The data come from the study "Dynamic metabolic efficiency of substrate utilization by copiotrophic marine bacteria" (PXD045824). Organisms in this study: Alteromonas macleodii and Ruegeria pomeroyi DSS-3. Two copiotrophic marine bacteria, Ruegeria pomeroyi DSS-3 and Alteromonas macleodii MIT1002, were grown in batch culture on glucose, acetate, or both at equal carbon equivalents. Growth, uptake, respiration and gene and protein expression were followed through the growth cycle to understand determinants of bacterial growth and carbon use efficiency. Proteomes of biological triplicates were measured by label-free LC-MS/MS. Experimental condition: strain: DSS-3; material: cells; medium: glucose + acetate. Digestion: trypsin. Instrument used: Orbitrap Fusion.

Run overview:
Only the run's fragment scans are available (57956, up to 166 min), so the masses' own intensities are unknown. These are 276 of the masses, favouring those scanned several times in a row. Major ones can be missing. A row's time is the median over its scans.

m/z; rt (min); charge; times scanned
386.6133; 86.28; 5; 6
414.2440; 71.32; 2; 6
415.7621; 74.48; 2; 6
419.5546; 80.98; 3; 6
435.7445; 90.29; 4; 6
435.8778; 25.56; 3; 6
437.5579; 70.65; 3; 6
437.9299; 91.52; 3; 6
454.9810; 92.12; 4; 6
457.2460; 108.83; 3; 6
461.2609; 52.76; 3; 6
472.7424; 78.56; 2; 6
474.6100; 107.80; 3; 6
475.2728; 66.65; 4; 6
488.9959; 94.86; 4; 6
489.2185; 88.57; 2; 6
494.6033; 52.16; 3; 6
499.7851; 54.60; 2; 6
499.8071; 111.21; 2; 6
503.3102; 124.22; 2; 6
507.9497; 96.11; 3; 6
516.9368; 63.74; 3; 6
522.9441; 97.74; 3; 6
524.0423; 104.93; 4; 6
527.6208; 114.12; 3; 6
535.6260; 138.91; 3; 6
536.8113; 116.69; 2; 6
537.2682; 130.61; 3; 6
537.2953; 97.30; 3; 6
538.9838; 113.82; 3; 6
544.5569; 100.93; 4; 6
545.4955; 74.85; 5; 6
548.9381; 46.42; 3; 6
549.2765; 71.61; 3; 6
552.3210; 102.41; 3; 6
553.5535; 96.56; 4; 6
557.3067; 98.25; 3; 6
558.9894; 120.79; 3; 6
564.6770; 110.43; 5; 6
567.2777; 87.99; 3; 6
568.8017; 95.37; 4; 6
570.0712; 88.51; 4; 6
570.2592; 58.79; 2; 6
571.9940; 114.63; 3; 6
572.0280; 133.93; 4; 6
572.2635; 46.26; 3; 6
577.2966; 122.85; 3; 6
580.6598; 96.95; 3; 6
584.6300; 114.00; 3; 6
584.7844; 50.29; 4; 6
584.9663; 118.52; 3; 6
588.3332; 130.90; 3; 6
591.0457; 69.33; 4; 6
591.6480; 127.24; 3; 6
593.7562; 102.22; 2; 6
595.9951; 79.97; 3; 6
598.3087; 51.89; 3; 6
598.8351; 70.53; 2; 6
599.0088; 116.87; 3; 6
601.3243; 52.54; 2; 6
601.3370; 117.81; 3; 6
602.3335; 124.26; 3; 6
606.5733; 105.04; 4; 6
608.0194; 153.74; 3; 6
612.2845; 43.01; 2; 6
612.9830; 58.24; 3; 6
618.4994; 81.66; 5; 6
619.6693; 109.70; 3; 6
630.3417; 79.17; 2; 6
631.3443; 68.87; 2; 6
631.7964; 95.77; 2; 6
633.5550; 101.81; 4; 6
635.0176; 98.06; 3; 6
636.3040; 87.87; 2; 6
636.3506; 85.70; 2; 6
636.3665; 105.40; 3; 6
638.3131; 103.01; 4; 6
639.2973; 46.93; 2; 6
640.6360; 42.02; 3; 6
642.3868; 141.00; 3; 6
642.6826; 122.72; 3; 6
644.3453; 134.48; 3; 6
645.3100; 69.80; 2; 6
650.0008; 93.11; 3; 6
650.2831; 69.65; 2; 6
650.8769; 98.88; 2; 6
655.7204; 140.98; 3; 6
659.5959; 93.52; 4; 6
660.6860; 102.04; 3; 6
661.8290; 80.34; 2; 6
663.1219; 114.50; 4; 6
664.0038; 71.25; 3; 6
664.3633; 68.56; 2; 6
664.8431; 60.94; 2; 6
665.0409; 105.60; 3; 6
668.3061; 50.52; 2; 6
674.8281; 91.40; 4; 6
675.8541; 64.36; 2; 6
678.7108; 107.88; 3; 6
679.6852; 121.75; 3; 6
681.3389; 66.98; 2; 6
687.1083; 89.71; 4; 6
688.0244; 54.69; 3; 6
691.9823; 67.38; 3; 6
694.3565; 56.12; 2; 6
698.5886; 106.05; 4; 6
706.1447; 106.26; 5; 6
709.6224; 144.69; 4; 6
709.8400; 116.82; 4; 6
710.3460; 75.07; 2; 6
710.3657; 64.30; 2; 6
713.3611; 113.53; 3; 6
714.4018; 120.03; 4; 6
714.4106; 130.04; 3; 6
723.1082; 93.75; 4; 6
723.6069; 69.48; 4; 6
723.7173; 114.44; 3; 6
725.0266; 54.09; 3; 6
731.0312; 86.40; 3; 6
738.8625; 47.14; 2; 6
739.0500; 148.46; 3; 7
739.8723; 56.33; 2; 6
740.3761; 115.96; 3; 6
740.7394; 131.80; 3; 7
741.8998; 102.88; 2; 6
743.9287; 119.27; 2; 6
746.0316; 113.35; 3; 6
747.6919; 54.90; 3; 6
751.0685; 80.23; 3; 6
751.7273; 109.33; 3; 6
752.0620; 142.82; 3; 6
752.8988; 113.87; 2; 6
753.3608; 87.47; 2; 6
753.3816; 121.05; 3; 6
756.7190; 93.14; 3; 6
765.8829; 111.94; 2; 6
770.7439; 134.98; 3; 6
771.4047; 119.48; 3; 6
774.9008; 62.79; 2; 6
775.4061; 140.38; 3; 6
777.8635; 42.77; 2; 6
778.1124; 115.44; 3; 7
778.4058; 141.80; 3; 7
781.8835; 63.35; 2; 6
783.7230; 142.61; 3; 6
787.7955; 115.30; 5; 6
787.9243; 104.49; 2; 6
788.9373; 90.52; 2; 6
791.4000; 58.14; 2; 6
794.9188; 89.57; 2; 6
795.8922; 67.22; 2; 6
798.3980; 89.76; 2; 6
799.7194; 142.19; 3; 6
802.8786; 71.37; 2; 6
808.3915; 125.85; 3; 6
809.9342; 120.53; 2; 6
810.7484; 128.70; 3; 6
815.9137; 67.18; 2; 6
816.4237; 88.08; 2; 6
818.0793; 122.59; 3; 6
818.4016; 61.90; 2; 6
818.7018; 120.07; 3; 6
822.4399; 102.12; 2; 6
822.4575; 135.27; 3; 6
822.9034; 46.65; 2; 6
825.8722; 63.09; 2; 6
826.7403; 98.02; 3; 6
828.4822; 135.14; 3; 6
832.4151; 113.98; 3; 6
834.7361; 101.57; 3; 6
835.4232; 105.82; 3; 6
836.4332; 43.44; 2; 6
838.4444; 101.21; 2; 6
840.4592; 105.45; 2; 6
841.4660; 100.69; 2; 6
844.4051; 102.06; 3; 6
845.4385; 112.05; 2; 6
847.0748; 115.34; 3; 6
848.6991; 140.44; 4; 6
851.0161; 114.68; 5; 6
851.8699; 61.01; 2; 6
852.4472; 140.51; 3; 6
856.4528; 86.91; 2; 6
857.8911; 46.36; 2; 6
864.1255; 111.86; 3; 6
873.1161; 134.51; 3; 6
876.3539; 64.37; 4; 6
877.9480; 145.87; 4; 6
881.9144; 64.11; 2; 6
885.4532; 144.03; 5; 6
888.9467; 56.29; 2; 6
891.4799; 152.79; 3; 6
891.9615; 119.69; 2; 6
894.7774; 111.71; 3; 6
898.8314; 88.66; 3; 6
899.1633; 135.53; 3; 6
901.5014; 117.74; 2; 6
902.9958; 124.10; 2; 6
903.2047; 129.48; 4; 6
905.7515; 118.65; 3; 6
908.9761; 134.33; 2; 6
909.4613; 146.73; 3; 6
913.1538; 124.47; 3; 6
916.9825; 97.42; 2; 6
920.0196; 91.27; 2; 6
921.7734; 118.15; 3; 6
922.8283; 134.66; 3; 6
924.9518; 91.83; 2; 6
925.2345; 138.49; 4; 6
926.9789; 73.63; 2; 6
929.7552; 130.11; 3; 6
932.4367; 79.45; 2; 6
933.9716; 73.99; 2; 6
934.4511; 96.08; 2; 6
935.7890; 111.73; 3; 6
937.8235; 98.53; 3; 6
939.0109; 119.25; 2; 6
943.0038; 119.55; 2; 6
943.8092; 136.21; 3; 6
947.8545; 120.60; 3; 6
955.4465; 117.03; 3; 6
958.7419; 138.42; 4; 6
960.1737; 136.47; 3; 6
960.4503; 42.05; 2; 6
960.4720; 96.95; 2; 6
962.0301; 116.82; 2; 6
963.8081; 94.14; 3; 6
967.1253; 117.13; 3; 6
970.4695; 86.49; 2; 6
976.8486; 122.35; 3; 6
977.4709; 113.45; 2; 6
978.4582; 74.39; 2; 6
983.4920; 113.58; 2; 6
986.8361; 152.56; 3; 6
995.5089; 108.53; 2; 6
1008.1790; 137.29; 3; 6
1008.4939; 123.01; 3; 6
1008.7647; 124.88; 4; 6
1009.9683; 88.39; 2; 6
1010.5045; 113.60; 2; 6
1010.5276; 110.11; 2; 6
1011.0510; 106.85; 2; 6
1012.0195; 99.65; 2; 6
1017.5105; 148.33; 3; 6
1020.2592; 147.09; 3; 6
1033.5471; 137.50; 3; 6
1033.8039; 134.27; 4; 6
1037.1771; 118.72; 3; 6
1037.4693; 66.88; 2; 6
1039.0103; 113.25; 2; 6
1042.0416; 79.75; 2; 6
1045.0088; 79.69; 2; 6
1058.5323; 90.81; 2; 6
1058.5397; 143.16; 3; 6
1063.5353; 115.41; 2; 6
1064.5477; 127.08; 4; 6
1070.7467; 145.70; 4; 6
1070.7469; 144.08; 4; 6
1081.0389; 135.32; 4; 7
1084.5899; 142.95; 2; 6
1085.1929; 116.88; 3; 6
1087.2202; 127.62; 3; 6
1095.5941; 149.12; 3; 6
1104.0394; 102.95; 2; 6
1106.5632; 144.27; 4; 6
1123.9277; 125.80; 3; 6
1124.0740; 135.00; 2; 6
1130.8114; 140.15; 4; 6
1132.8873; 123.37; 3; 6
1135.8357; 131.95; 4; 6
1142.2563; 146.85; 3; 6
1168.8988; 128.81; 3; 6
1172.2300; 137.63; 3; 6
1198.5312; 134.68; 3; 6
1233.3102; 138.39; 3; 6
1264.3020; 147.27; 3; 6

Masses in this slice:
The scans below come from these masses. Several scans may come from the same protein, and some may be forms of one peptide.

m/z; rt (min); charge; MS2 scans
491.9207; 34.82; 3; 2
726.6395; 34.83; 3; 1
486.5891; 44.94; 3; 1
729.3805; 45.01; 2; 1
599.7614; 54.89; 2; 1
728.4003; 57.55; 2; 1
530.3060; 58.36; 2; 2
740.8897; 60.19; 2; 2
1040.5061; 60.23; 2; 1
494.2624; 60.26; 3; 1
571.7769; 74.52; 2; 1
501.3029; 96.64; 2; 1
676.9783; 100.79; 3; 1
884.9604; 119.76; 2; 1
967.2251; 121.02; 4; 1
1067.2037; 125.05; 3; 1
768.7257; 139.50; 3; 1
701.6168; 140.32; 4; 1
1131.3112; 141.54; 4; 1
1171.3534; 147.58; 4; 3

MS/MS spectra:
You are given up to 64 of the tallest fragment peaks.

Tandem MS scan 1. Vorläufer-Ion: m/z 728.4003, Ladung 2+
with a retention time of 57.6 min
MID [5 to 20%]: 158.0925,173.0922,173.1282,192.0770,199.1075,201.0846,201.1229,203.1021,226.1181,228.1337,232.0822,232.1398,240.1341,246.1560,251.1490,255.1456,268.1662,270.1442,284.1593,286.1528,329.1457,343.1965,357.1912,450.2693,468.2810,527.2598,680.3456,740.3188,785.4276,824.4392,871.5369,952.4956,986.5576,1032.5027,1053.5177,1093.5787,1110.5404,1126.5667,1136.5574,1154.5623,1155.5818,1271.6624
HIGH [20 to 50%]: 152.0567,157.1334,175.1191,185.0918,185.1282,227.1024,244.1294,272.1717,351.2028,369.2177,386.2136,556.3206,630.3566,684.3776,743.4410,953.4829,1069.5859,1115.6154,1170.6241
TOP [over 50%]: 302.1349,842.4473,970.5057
Likeliest peptide: ALTTVQGTQGINPR
Confidence in the match: 0.99
Protein: UvrABC system protein C (uvrC, Q5LMC7)
Ions assigned: y1+ +R = 175.1191 | y2+ +P = 272.1717 | y3+ +N = 386.2136 | y5+ +GI = 556.3206 | y6+ +Q = 684.3776 | y7+ +T = 785.4276 | y8+ +G = 842.4473 | y9+ +Q = 970.5057 | y11+ +TV = 1170.6241 | y12+ +T = 1271.6624 | b2+ +AL = 185.1282 | y1-NH3+ = 158.0925 | y2-NH3+ = 255.1456 | y8-H2O+ = 824.4392 | y9-H2O+ = 952.4956 | y9-NH3+ = 953.4829 | b3-H2O+ = 268.1662 | b5-H2O+ = 468.2810 | a2+ = 157.1334 | int(TV-CO) = 173.1282 | int(TT-H2O) = 185.0918 | int(TV) = 201.1229 | int(TT) = 203.1021 | int(VQ) = 228.1337
Likely interfering peptide: HATRVDMIETPEG (2+), giving y3+ = 302.1349 | b6+ = 680.3456 | b9+ = 1053.5177 | b10+ = 1154.5623

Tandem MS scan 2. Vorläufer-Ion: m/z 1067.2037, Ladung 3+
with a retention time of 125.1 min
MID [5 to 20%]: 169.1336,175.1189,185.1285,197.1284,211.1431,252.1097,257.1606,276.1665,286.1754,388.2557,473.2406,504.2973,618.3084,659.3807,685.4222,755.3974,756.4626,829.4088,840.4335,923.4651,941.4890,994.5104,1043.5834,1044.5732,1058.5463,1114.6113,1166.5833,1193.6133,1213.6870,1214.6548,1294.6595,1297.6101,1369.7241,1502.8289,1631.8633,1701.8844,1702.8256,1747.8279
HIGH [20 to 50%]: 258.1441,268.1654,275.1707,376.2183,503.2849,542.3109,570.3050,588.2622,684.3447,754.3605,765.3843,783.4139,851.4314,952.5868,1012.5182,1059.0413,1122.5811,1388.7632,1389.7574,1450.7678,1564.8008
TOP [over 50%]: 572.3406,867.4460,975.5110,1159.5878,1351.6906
Likeliest peptide: HGINNAFLPMAMGAGM[Oxidation]TSAIMNPVALPVTQK picked at isotope +1
Confidence in the match: 0.90
Protein: Pterin-binding enzyme domain protein (SPO1863, Q5LSA5)
Ions assigned: y2+ +QK = 275.1707 | y3+ +T = 376.2183 | y5+ +PV = 572.3406 | y6+ +L = 685.4222 | y7+ +A = 756.4626 | y9+ +PV = 952.5868 | b7+ = 754.3605 | b8+ +L = 867.4460 | b11+ +PMA = 1166.5833 | b12+ +M = 1297.6101 | y2-H2O+ = 257.1606 | y2-NH3+ = 258.1441 | int(PVA) = 268.1654

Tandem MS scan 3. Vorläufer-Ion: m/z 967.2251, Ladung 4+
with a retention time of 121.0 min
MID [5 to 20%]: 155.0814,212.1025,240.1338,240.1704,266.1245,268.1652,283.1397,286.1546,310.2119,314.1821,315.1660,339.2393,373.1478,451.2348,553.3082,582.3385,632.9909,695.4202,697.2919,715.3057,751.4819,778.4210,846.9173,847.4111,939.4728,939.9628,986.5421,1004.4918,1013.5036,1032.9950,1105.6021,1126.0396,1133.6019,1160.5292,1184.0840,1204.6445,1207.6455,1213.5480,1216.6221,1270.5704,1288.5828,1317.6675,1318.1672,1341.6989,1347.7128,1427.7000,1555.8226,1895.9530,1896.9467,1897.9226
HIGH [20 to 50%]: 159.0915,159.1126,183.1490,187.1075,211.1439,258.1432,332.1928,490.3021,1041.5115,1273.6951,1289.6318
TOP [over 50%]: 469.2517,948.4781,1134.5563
Likeliest peptide: not identified
Some peaks fit a peptide that may have been co-isolated: SVAMDGTALDQAAGPIVWGEPGTNGQHAFYQLIHQGK (4+), giving b2+ = 187.1075 | b3+ = 258.1432 | y3+ = 332.1928 | y4+ = 469.2517 | y5+ = 582.3385 | y6+ = 695.4202 | y8+ = 986.5421 | b12+ = 1160.5292 | y10+ = 1204.6445 | b14+ = 1288.5828 | y11+ = 1341.6989 | y17+ = 1895.9530

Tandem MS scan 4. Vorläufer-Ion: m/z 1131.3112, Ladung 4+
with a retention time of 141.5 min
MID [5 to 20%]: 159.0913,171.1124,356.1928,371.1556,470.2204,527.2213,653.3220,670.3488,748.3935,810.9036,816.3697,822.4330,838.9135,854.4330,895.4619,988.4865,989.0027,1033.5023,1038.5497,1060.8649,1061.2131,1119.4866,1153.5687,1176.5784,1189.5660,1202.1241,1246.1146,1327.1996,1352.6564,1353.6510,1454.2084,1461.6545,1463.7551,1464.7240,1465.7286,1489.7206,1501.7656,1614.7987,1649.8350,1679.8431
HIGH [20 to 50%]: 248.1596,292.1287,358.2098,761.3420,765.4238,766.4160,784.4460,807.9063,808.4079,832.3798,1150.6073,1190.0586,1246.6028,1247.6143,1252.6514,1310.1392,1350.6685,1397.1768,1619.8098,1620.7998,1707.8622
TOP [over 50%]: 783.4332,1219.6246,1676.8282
Likeliest peptide: unknown

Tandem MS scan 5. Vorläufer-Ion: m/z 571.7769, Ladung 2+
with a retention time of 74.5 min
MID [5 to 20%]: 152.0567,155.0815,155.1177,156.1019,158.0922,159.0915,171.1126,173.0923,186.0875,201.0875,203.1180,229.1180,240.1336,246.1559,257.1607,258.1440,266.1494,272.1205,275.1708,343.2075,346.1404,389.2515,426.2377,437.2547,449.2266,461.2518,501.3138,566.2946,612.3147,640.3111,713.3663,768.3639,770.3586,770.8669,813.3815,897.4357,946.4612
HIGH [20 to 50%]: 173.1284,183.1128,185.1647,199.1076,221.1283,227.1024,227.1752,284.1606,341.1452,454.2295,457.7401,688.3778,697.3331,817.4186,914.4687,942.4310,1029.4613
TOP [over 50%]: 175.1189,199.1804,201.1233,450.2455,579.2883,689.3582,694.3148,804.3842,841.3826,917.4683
Likeliest peptide: LSTFDEGFAR
Confidence in the match: 0.99
Protein: Manganese ABC transporter, permease protein (sitD, Q5LN49)
Ions assigned: y1+ +R = 175.1189 | y2+ +A = 246.1559 | y4+ +GF = 450.2455 | y5+ +E = 579.2883 | y6+ +D = 694.3148 | y7+ +F = 841.3826 | y8+ +T = 942.4310 | y9+ +S = 1029.4613 | b2+ +LS = 201.1233 | y1-NH3+ = 158.0922 | b2-H2O+ = 183.1128 | b3-H2O+ = 284.1606 | a2+ = 173.1284
Likely interfering peptide: ILLDGQDITR (2+), giving b2+ = 227.1752 | y3+ = 389.2515 | y6+ = 689.3582 | y7+ = 804.3842 | y8+ = 917.4683

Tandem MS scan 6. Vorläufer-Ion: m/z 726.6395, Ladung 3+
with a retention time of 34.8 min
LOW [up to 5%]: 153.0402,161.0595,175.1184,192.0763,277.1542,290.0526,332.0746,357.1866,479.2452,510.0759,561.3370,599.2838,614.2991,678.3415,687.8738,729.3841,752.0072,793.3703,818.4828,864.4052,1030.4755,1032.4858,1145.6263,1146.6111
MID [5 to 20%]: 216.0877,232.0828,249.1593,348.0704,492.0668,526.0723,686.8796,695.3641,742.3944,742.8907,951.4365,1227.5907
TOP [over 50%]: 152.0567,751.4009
Likeliest peptide: no confident match

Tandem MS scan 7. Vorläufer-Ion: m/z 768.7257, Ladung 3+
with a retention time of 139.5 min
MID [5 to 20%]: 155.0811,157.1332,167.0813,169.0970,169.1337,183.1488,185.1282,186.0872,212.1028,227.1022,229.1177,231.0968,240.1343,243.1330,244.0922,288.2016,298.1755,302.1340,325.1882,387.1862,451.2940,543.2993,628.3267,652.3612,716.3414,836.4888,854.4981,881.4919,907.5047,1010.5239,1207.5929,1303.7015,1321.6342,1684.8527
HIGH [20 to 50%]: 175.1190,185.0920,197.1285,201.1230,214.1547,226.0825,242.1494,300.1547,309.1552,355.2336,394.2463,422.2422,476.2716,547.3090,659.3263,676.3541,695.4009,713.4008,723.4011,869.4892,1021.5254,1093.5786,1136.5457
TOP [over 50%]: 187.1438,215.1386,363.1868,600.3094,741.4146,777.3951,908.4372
Likeliest peptide: QLILSDAIENADLMTEALSEK
Confidence in the match: 0.99
Protein: UvrABC system protein C (uvrC, Q5LMC7)
Ions assigned: y3+ +SEK = 363.1868 | y4+ +L = 476.2716 | y5+ +A = 547.3090 | y6+ +E = 676.3541 | y7+ +T = 777.3951 | y8+ +M = 908.4372 | y9+ +L = 1021.5254 | y10+ +D = 1136.5457 | y11+ +A = 1207.5929 | y12+ +N = 1321.6342 | b2+ +QL = 242.1494 | b3+ +I = 355.2336 | b7+ = 741.4146 | b8+ +I = 854.4981 | y6-NH3+ = 659.3263 | b4-NH3+ = 451.2940 | b6-H2O+ = 652.3612 | b7-H2O+ = 723.4011 | b8-H2O+ = 836.4888 | a2+ = 214.1547 | int(DAI) = 300.1547 | int(TEA) = 302.1340 | int(LSDA) = 387.1862

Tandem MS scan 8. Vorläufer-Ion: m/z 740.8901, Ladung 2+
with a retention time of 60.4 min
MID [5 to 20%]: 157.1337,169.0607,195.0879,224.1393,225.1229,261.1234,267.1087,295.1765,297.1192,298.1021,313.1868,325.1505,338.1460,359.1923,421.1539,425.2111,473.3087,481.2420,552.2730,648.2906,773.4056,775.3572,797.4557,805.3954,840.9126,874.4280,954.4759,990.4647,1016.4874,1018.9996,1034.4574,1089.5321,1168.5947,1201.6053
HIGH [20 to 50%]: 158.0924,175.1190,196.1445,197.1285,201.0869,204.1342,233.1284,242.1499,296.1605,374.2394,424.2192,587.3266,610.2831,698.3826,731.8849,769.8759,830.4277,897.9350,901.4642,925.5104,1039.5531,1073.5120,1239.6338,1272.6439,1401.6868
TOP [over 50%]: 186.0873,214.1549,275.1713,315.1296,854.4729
Likeliest peptide: VIGHTDEGGVILDR
Confidence in the match: 0.60
Protein: Alanine--tRNA ligase (SPO1923, Q5LS47), if the peptide is right
Ions assigned: y1+ +R = 175.1190 | y1-NH3+ = 158.0924 | b12-H2O++ = 587.3266 | precursor-H2O++ = 731.8849
Likely interfering peptide: NAEINAAHEAKGDAGWGNQIR (3+), giving b2+ = 186.0873 | b3+ = 315.1296 | y6+ = 773.4056 | y7+ = 830.4277 | y8+ = 901.4642 | y9+ = 1016.4874 | y10+ = 1073.5120 | y11+ = 1201.6053 | y12+ = 1272.6439 | y13+ = 1401.6868

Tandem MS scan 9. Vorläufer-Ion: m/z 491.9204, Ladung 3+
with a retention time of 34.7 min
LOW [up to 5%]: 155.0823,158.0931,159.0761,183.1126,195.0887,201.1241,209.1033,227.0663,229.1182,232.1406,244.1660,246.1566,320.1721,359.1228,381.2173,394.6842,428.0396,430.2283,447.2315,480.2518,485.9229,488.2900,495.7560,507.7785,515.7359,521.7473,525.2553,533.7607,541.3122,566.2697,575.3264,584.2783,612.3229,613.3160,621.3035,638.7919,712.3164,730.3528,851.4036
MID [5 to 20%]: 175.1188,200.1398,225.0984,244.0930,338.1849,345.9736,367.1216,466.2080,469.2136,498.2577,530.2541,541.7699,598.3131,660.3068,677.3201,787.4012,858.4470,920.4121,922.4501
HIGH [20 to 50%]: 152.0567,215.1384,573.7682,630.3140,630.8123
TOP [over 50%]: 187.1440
Likeliest peptide: TLISHAM[Oxidation]ESGQRK
Confidence in the match: 0.99
Protein: Sulfur oxidation Z protein (soxZ, Q5LUQ8)
Ions assigned: y4+ = 488.2900 | y5+ +S = 575.3264 | y7+ +M[Oxidation]E = 851.4036 | y8+ +A = 922.4501 | y9++ +H = 530.2541 | y10++ +S = 573.7682 | y11++ +I = 630.3140 | b2+ +TL = 215.1384 | y7-CH4SO+ = 787.4012 | y8-CH4SO+ = 858.4470 | y9-CH4SO++ = 498.2577 | y9-NH3++ = 521.7473 | y10-CH4SO++ = 541.7699 | y11-CH4SO++ = 598.3131 | y11-H2O++ = 621.3035 | a2+ = 187.1440 | precursor-H2O+++ = 485.9229 | int(ISH-H2O) = 320.1721 | int(ISH) = 338.1849 | y11++ iso1 = 630.8123

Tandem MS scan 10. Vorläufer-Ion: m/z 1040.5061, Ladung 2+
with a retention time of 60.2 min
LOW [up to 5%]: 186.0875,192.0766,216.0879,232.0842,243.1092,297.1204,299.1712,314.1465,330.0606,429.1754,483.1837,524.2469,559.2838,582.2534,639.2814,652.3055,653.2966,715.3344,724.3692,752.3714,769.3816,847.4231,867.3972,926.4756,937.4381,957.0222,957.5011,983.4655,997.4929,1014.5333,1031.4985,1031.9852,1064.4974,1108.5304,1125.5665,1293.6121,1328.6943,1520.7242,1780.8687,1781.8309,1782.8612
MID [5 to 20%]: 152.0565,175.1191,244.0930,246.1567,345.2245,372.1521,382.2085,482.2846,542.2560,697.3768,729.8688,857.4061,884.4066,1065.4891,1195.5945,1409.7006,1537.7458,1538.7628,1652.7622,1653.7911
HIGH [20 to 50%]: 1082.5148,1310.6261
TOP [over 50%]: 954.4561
Likeliest peptide: IGQGADQVDLQPC[Carbamidomethyl]GGTHVAR picked at isotope +1
Confidence in the match: 0.99
Protein: Alanine--tRNA ligase (SPO1923, Q5LS47)
Ions assigned: y1+ +R = 175.1191 | y2+ +A = 246.1567 | y3+ +V = 345.2245 | y4+ +H = 482.2846 | y7+ +GGT = 697.3768 | y8+ +C[Carbamidomethyl] = 857.4061 | y9+ +P = 954.4561 | y10+ +Q = 1082.5148 | y11+ +L = 1195.5945 | y12+ +D = 1310.6261 | y13+ +V = 1409.7006 | y14+ +Q = 1537.7458 | y15+ +D = 1652.7622 | y17+ +GA = 1780.8687 | y19++ +GQ = 983.4655 | b3+ +IGQ = 299.1712 | b6+ +GAD = 542.2560 | b8+ +QV = 769.3816 | b9+ +D = 884.4066 | b10+ +L = 997.4929 | b11+ +Q = 1125.5665 | y9-NH3+ = 937.4381 | y10-H2O+ = 1064.4974 | y10-NH3+ = 1065.4891 | y12-NH3+ = 1293.6121 | y14-NH3+ = 1520.7242 | b6-H2O+ = 524.2469 | b7-H2O+ = 652.3055 | b7-NH3+ = 653.2966 | b9-NH3+ = 867.3972 | b11-NH3+ = 1108.5304 | precursor-NH3++ = 1031.4985 | int(GQ) = 186.0875 | int(GQG) = 243.1092 | int(DQ) = 244.0930 | int(GQGA) = 314.1465 | int(QGAD) = 372.1521

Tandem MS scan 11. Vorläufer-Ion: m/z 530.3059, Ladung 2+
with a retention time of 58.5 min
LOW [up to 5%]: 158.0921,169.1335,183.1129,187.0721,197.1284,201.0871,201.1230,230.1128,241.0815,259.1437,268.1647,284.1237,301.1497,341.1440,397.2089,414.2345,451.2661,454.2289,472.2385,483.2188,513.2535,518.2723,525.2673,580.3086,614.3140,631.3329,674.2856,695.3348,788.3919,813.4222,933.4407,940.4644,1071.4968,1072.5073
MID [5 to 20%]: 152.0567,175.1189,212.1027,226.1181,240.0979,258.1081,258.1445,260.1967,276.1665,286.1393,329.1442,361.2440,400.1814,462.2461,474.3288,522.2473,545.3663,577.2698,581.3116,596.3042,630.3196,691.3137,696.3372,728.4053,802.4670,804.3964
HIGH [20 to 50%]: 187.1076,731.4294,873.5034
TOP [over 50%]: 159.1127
Likeliest peptide: SVAAGEAITIK
Confidence in the match: 0.99
Protein: Sulfur oxidation Z protein (soxZ, Q5LUQ8)
Ions assigned: y2+ +IK = 260.1967 | y3+ +T = 361.2440 | y4+ +I = 474.3288 | y5+ +A = 545.3663 | y7+ +GE = 731.4294 | y8+ +A = 802.4670 | y9+ +A = 873.5034 | b2+ +SV = 187.1076 | b3+ +A = 258.1445 | a2+ = 159.1127 | int(GE) = 187.0721 | int(EA) = 201.0871 | int(AAGE) = 329.1442
Likely interfering peptide: QELNDWTR (2+), giving y1+ = 175.1189 | b2+ = 258.1081 | y2+ = 276.1665 | y3+ = 462.2461 | y4+ = 577.2698 | y5+ = 691.3137 | y6+ = 804.3964 | y7+ = 933.4407

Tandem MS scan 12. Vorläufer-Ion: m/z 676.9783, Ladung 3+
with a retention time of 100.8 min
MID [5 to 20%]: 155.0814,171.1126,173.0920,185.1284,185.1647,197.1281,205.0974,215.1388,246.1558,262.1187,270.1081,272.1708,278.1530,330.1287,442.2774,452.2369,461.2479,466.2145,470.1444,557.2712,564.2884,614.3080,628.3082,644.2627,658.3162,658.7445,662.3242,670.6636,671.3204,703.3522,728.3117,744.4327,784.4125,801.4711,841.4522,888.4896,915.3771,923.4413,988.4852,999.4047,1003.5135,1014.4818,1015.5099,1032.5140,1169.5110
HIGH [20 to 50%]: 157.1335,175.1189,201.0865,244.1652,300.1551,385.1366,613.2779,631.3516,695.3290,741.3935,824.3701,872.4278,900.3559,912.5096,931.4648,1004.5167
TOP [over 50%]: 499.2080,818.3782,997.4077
Likeliest peptide: FNIRGDDLTPGDDFGMMK
Confidence in the match: 0.99
Protein: UvrABC system protein C (uvrC, Q5LMC7)
Ions assigned: y2+ +MK = 278.1530 | y3++ +M = 205.0974 | y4+ +G = 466.2145 | y5+ +F = 613.2779 | y6+ +D = 728.3117 | y8+ +GD = 900.3559 | y9+ +P = 997.4077 | y9++ = 499.2080 | b2+ +FN = 262.1187 | b6+ = 703.3522 | b7+ +D = 818.3782 | b8+ +L = 931.4648 | b9+ +T = 1032.5140 | a9+ = 1004.5167 | int(PGD) = 270.1081 | int(PGDD) = 385.1366

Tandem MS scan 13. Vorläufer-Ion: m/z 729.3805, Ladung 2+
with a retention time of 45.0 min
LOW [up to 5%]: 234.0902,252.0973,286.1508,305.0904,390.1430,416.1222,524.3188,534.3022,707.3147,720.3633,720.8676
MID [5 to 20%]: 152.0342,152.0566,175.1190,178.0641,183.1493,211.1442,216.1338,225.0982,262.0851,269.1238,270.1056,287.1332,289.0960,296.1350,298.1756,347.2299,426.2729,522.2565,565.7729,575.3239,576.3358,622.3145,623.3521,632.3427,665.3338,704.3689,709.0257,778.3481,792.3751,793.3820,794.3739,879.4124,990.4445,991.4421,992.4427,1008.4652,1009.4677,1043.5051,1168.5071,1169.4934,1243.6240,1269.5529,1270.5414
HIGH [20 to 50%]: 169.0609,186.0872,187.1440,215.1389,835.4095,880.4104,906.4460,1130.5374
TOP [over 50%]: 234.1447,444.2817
Compared with scan 9, this peptide measures about 15.99 Da lighter. Recurring here: scan 9's b2+ and y5+. Shifted by that mass, divided by the ion's charge: that scan's y7+ to 835.4095, y8+ to 906.4460, y9++ to 522.2565, y10++ to 565.7729, y11++ to 622.3145.
Likeliest peptide: TLISHAMESGQRK
Confidence in the match: 0.99
Protein: Sulfur oxidation Z protein (soxZ, Q5LUQ8)
Ions assigned: y5+ = 575.3239 | y6+ +E = 704.3689 | y7+ +M = 835.4095 | y8+ +A = 906.4460 | y9+ +H = 1043.5051 | y9++ = 522.2565 | y10+ +S = 1130.5374 | y10++ = 565.7729 | y11+ +I = 1243.6240 | y11++ = 622.3145 | b2+ +TL = 215.1389 | b6+ = 623.3521 | b5-H2O+ = 534.3022 | a2+ = 187.1440 | precursor-NH3++ = 720.8676 | int(SHA) = 296.1350

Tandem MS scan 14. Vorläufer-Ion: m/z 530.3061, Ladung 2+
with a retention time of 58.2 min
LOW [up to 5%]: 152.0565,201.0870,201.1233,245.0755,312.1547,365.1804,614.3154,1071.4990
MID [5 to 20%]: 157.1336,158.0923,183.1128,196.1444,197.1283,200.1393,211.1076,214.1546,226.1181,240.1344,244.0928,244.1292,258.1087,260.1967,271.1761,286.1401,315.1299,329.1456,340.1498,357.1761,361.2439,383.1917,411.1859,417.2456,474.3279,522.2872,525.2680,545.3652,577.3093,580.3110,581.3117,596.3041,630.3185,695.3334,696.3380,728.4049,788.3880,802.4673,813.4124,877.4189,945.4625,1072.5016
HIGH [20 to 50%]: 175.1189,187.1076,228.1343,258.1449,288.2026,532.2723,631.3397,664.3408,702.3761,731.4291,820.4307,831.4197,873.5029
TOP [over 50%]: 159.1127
Same precursor as scan 11 and at about the same time. Shared peaks include that scan's b3+, y2+, y3+, y4+, y5+, y7+, y8+ and y9+.
Likeliest peptide: SVAAGEAITIK
Confidence in the match: 0.99
Protein: Sulfur oxidation Z protein (soxZ, Q5LUQ8)
Ions assigned: y2+ +IK = 260.1967 | y3+ +T = 361.2439 | y4+ +I = 474.3279 | y5+ +A = 545.3652 | y7+ +GE = 731.4291 | y8+ +A = 802.4673 | y9+ +A = 873.5029 | b2+ +SV = 187.1076 | b3+ +A = 258.1449 | b3-H2O+ = 240.1344 | a2+ = 159.1127 | int(AGE) = 258.1087 | int(AAGE) = 329.1456
Likely interfering peptide: LNEAVDELR (2+), giving y1+ = 175.1189 | b2+ = 228.1343 | y2+ = 288.2026 | b3+ = 357.1761 | y3+ = 417.2456 | y4+ = 532.2723 | y5+ = 631.3397 | y6+ = 702.3761 | y7+ = 831.4197 | y8+ = 945.4625

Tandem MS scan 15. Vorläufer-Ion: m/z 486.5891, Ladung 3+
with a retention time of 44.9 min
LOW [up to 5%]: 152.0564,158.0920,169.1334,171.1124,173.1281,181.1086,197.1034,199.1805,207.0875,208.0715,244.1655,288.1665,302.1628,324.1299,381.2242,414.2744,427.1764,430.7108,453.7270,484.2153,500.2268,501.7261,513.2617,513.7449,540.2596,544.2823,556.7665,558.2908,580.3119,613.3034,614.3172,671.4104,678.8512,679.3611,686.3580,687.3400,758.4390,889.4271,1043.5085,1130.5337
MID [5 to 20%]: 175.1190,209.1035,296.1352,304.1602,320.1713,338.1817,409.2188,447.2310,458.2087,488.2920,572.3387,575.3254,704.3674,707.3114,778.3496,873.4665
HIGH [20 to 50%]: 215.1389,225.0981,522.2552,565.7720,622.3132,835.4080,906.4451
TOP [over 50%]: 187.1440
Same neutral mass as scan 13, at another charge and at about the same time. Recurring here: that scan's y6+, y7+, y8+, y9+, y9++, y10+, y10++ and y11++.
Likeliest peptide: TLISHAMESGQRK
Confidence in the match: 0.99
Protein: Sulfur oxidation Z protein (soxZ, Q5LUQ8)
Ions assigned: y4+ = 488.2920 | y5+ +S = 575.3254 | y5++ = 288.1665 | y6+ +E = 704.3674 | y7+ +M = 835.4080 | y8+ +A = 906.4451 | y8++ = 453.7270 | y9+ +H = 1043.5085 | y9++ = 522.2552 | y10+ +S = 1130.5337 | y10++ = 565.7720 | y11++ +I = 622.3132 | y12++ +L = 678.8512 | b2+ +TL = 215.1389 | y6-H2O+ = 686.3580 | y6-NH3+ = 687.3400 | y8-NH3+ = 889.4271 | y9-NH3++ = 513.7449 | y10-H2O++ = 556.7665 | y11-H2O++ = 613.3034 | a2+ = 187.1440 | int(HA-CO) = 181.1086 | int(SH-CO) = 197.1034 | int(SH-H2O) = 207.0875 | int(HA) = 209.1035 | int(SH) = 225.0981 | int(SHA) = 296.1352 | int(ISH-H2O) = 320.1713 | int(ISH) = 338.1817 | int(ISHA) = 409.2188 | int(SHAM) = 427.1764

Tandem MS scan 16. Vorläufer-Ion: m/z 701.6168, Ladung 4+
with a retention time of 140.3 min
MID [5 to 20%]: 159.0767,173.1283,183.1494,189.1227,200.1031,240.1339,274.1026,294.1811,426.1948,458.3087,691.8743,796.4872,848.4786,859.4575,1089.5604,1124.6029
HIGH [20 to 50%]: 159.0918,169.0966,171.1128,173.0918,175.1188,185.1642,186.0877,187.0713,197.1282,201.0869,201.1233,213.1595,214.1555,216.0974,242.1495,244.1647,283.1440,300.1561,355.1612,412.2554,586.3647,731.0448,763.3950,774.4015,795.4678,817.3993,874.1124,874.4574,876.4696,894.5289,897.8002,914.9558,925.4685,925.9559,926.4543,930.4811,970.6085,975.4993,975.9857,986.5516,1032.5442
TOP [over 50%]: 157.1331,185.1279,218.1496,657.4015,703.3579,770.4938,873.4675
Likeliest peptide: IAADGGAALIVDYGDWRSLGDTVQALR
Confidence in the match: 0.90
Protein: ATP synthase beta subunit/transription termination factor rho (SPO0907, Q5LUZ5)
Ions assigned: y1+ +R = 175.1188 | y5+ = 586.3647 | y8+ +GDT = 859.4575 | y16++ = 926.4543 | y17++ +V = 975.9857 | y18++ +I = 1032.5442 | y20++ +AL = 1124.6029 | b2+ +IA = 185.1279 | a2+ = 157.1331 | int(GGA) = 186.0877 | int(GAA) = 200.1031 | int(GDT) = 274.1026 | int(VQAL) = 412.2554 | Imm-W = 159.0918

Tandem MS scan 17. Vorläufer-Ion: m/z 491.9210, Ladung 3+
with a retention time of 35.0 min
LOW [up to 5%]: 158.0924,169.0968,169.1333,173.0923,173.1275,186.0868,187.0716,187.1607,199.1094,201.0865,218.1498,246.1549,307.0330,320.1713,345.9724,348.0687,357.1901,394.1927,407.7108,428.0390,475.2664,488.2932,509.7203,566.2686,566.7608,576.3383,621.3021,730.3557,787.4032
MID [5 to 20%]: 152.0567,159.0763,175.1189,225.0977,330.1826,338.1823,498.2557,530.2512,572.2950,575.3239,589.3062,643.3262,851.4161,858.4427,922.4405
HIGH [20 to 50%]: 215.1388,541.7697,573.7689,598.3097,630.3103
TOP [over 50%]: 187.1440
The same precursor as scan 9 and at about the same time. Shared peaks include that scan's b2+, y4+, y5+, y8+, y9++, y10++ and y11++.
Likeliest peptide: TLISHAM[Oxidation]ESGQRK
Confidence in the match: 0.99
Protein: Sulfur oxidation Z protein (soxZ, Q5LUQ8)
Ions assigned: y4+ = 488.2932 | y5+ +S = 575.3239 | y8+ +AM[Oxidation]E = 922.4405 | y9++ +H = 530.2512 | y10++ +S = 573.7689 | y11++ +I = 630.3103 | b2+ +TL = 215.1388 | y7-CH4SO+ = 787.4032 | y8-CH4SO+ = 858.4427 | y9-CH4SO++ = 498.2557 | y10-CH4SO++ = 541.7697 | y11-CH4SO++ = 598.3097 | y11-H2O++ = 621.3021 | a2+ = 187.1440 | int(GQ-CO) = 158.0924 | int(GQ) = 186.0868 | int(SH) = 225.0977 | int(ISH-H2O) = 320.1713 | int(ISH) = 338.1823

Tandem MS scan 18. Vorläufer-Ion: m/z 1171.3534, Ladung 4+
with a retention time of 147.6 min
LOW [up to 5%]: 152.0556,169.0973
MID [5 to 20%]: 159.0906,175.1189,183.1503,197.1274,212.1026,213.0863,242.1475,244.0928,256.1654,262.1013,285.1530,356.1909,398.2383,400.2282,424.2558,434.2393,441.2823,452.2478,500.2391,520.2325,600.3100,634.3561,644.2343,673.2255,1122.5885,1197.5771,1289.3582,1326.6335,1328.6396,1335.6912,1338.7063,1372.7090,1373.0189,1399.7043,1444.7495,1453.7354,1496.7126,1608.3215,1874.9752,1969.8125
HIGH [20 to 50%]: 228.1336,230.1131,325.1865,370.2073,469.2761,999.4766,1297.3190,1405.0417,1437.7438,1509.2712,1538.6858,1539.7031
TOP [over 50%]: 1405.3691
Likeliest peptide: no peptide assigned

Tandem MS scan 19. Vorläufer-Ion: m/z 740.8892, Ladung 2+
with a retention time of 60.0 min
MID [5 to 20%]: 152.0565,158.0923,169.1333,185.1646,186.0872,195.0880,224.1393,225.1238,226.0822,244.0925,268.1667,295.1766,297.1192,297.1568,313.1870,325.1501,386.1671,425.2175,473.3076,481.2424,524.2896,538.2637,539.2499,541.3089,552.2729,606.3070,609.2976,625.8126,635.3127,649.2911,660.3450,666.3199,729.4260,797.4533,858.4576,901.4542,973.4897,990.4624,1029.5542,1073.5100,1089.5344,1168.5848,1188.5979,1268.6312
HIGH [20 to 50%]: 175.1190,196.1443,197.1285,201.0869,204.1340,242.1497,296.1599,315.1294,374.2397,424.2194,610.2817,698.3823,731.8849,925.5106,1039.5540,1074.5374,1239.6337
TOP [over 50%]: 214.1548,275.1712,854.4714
Likeliest peptide: VIGHTDEGGVILDR
Confidence in the match: 0.90
Protein: Alanine--tRNA ligase (SPO1923, Q5LS47)
Ions assigned: y1+ +R = 175.1190 | y7+ = 729.4260 | y8+ +E = 858.4576 | y9+ +D = 973.4897 | y10+ +T = 1074.5374 | y11++ +H = 606.3070 | y12+ +G = 1268.6312 | y1-NH3+ = 158.0923 | y12-H2O++ = 625.8126 | a2+ = 185.1646 | precursor-H2O++ = 731.8849

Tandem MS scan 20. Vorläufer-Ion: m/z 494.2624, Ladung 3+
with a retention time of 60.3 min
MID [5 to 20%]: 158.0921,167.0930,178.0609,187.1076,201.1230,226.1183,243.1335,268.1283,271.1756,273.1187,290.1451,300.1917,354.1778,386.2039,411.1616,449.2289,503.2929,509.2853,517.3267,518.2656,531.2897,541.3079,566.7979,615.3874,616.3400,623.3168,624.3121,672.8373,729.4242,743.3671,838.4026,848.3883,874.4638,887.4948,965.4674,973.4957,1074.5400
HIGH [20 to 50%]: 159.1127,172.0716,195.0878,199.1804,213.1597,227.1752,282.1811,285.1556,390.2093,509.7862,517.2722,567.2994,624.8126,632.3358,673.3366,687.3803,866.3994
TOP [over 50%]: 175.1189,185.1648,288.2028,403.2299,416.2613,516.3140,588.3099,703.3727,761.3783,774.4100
Same neutral mass as scan 19, at another charge and at about the same time. Shared peaks include that scan's y1+, y7+, y9+ and y10+.
Likeliest peptide: VIGHTDEGGVILDR
Confidence in the match: 0.99
Protein: Alanine--tRNA ligase (SPO1923, Q5LS47)
Ions assigned: y1+ +R = 175.1189 | y2+ +D = 290.1451 | y3+ +L = 403.2299 | y4+ +I = 516.3140 | y5+ +V = 615.3874 | y7+ +GG = 729.4242 | y9+ +DE = 973.4957 | y10+ +T = 1074.5400 | b2+ +VI = 213.1597 | b6+ = 623.3168 | b9+ +EGG = 866.3994 | b10+ +V = 965.4674 | y1-NH3+ = 158.0921 | y2-NH3+ = 273.1187 | y3-NH3+ = 386.2039 | b9-H2O+ = 848.3883 | a2+ = 185.1648 | a9+ = 838.4026 | int(GHTD) = 411.1616

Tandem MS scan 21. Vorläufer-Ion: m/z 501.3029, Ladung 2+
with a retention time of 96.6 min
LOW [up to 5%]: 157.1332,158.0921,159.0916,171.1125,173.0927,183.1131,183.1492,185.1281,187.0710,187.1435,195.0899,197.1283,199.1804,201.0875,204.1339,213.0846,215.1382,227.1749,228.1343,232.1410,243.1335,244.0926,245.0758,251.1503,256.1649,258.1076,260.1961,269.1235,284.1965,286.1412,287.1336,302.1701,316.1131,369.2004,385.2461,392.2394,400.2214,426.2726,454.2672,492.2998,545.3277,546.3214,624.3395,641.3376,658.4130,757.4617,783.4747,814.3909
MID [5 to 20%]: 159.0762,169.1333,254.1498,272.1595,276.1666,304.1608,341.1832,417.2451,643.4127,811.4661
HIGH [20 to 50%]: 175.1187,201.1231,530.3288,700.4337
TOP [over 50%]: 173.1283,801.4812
Likeliest peptide: SLTGLLLER
Confidence in the match: 0.99
Protein: ATP synthase beta subunit/transription termination factor rho (SPO0907, Q5LUZ5)
Ions assigned: y1+ +R = 175.1187 | y2+ +E = 304.1608 | y3+ +L = 417.2451 | y4+ +L = 530.3288 | y5+ +L = 643.4127 | y6+ +G = 700.4337 | y7+ +T = 801.4812 | b2+ +SL = 201.1231 | b3+ +T = 302.1701 | y1-NH3+ = 158.0921 | y2-NH3+ = 287.1336 | y3-NH3+ = 400.2214 | y7-H2O+ = 783.4747 | y7-H2O++ = 392.2394 | b2-H2O+ = 183.1131 | b4-H2O+ = 341.1832 | b5-H2O+ = 454.2672 | a2+ = 173.1283 | precursor-H2O++ = 492.2998 | int(TG) = 159.0762 | int(GL) = 171.1125 | int(LT-CO) = 187.1435 | int(LT-H2O) = 197.1283 | int(LL-CO) = 199.1804 | int(LT) = 215.1382 | int(LL) = 227.1749 | int(LE) = 243.1335 | int(LTG-H2O) = 254.1498 | int(LTG) = 272.1595 | int(GLL) = 284.1965 | int(LTGL) = 385.2461

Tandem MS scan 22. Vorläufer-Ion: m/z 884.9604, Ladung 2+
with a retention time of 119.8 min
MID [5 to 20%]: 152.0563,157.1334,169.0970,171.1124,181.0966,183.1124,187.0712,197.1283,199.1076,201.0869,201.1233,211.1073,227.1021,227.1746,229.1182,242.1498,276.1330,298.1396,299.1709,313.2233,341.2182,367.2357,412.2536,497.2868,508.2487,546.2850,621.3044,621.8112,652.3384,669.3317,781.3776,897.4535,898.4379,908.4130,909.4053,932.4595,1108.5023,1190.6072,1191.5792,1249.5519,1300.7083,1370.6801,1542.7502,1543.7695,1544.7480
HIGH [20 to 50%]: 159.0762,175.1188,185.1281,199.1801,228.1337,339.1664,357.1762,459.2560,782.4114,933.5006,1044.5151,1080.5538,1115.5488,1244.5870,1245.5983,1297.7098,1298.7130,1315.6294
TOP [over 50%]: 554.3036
Likeliest peptide: LLGGLAEAFDLDGPPQR
Confidence in the match: 0.99
Protein: UvrABC system protein C (uvrC, Q5LMC7)
Ions assigned: y1+ +R = 175.1188 | y4+ +PPQ = 497.2868 | y5+ +G = 554.3036 | y6+ +D = 669.3317 | y7+ +L = 782.4114 | y8+ +D = 897.4535 | y9+ +F = 1044.5151 | y10+ +A = 1115.5488 | y11+ +E = 1244.5870 | y12+ +A = 1315.6294 | y15+ +GGL = 1542.7502 | b2+ +LL = 227.1746 | b4+ +GG = 341.2182 | a2+ = 199.1801 | a4+ = 313.2233 | int(LGG) = 228.1337 | int(GLA) = 242.1498 | int(GGLA) = 299.1709 | y11+ iso1 = 1245.5983

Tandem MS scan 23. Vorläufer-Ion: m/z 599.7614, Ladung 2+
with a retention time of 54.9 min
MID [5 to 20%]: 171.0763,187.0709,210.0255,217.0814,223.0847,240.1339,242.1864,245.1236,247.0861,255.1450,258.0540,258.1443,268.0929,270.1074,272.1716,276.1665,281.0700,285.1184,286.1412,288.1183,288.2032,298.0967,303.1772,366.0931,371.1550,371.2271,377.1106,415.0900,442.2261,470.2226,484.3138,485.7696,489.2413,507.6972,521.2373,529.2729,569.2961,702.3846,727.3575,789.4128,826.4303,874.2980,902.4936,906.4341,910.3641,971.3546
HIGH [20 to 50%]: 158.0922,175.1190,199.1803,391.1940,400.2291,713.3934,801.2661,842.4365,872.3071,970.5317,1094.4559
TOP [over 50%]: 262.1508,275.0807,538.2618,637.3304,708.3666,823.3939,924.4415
Likeliest peptide: NC[Carbamidomethyl]TDAVFESR
Confidence in the match: 0.99
Protein: UvrABC system protein C (uvrC, Q5LMC7)
Ions assigned: y1+ +R = 175.1190 | y2+ +S = 262.1508 | y3+ +E = 391.1940 | y4+ +F = 538.2618 | y5+ +V = 637.3304 | y6+ +A = 708.3666 | y7+ +D = 823.3939 | y8+ +T = 924.4415 | b2+ +NC[Carbamidomethyl] = 275.0807 | y1-NH3+ = 158.0922 | y2-NH3+ = 245.1236 | y4-NH3+ = 521.2373 | y8-H2O+ = 906.4341 | b2-NH3+ = 258.0540 | a2+ = 247.0861 | int(DA) = 187.0709 | int(TD) = 217.0814 | int(TDA-H2O) = 270.1074 | int(DAV) = 286.1412 | int(TDA) = 288.1183 | int(C[Carbamidomethyl]TD) = 377.1106
Likely interfering peptide: ILKEIAEGAPR (2+), giving y2+ = 272.1716 | y4+ = 400.2291 | b4+ = 484.3138 | y5+ = 529.2729 | y7+ = 713.3934 | y8+ = 842.4365 | y9+ = 970.5317

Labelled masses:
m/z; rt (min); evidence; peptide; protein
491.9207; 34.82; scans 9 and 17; TLISHAM[Oxidation]ESGQRK; soxZ
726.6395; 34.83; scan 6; not assigned; -
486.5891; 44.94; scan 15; TLISHAMESGQRK; soxZ
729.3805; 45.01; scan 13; TLISHAMESGQRK; soxZ
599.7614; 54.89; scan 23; NC[Carbamidomethyl]TDAVFESR; uvrC
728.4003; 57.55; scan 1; ALTTVQGTQGINPR; uvrC
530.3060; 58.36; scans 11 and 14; SVAAGEAITIK; soxZ
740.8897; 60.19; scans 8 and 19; VIGHTDEGGVILDR; Alanine--tRNA ligase (Q5LS47)
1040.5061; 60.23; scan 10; IGQGADQVDLQPC[Carbamidomethyl]GGTHVAR picked at isotope +1; Alanine--tRNA ligase (Q5LS47)
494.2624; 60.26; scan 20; VIGHTDEGGVILDR; Alanine--tRNA ligase (Q5LS47)
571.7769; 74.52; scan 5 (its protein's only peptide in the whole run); LSTFDEGFAR; sitD (rests on one peptide)
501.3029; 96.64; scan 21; SLTGLLLER; ATP synthase beta subunit/transription termination factor rho (Q5LUZ5)
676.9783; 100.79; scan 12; FNIRGDDLTPGDDFGMMK; uvrC
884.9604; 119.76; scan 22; LLGGLAEAFDLDGPPQR; uvrC
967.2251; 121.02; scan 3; not assigned; -
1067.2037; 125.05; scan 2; HGINNAFLPMAMGAGM[Oxidation]TSAIMNPVALPVTQK picked at isotope +1; Pterin-binding enzyme domain protein (Q5LSA5)
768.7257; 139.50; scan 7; QLILSDAIENADLMTEALSEK; uvrC
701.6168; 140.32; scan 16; IAADGGAALIVDYGDWRSLGDTVQALR; ATP synthase beta subunit/transription termination factor rho (Q5LUZ5)
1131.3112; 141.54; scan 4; not assigned; -
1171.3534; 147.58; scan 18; not assigned; -

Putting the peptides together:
- Scans 1, 7, 12, 22 and 23: 5 peptides of UvrABC system protein C (uvrC, Q5LMC7). These scans cover residues 165-174, 246-259, 324-344, 387-403 and 437-454 of its 623 residues.
- Scans 9, 11, 13, 14, 15 and 17: 2 peptides of Sulfur oxidation Z protein (soxZ, Q5LUQ8). These scans cover residues 14-37 of its 109 residues.
- Scans 10, 19 and 20: 2 peptides of Alanine--tRNA ligase (SPO1923, Q5LS47). These scans cover residues 20-33 and 193-212 of its 240 residues. Scan 8 may belong here too.
- Scans 16 and 21: 2 peptides of ATP synthase beta subunit/transription termination factor rho (SPO0907, Q5LUZ5). These scans cover residues 2-10 and 224-250 of its 355 residues.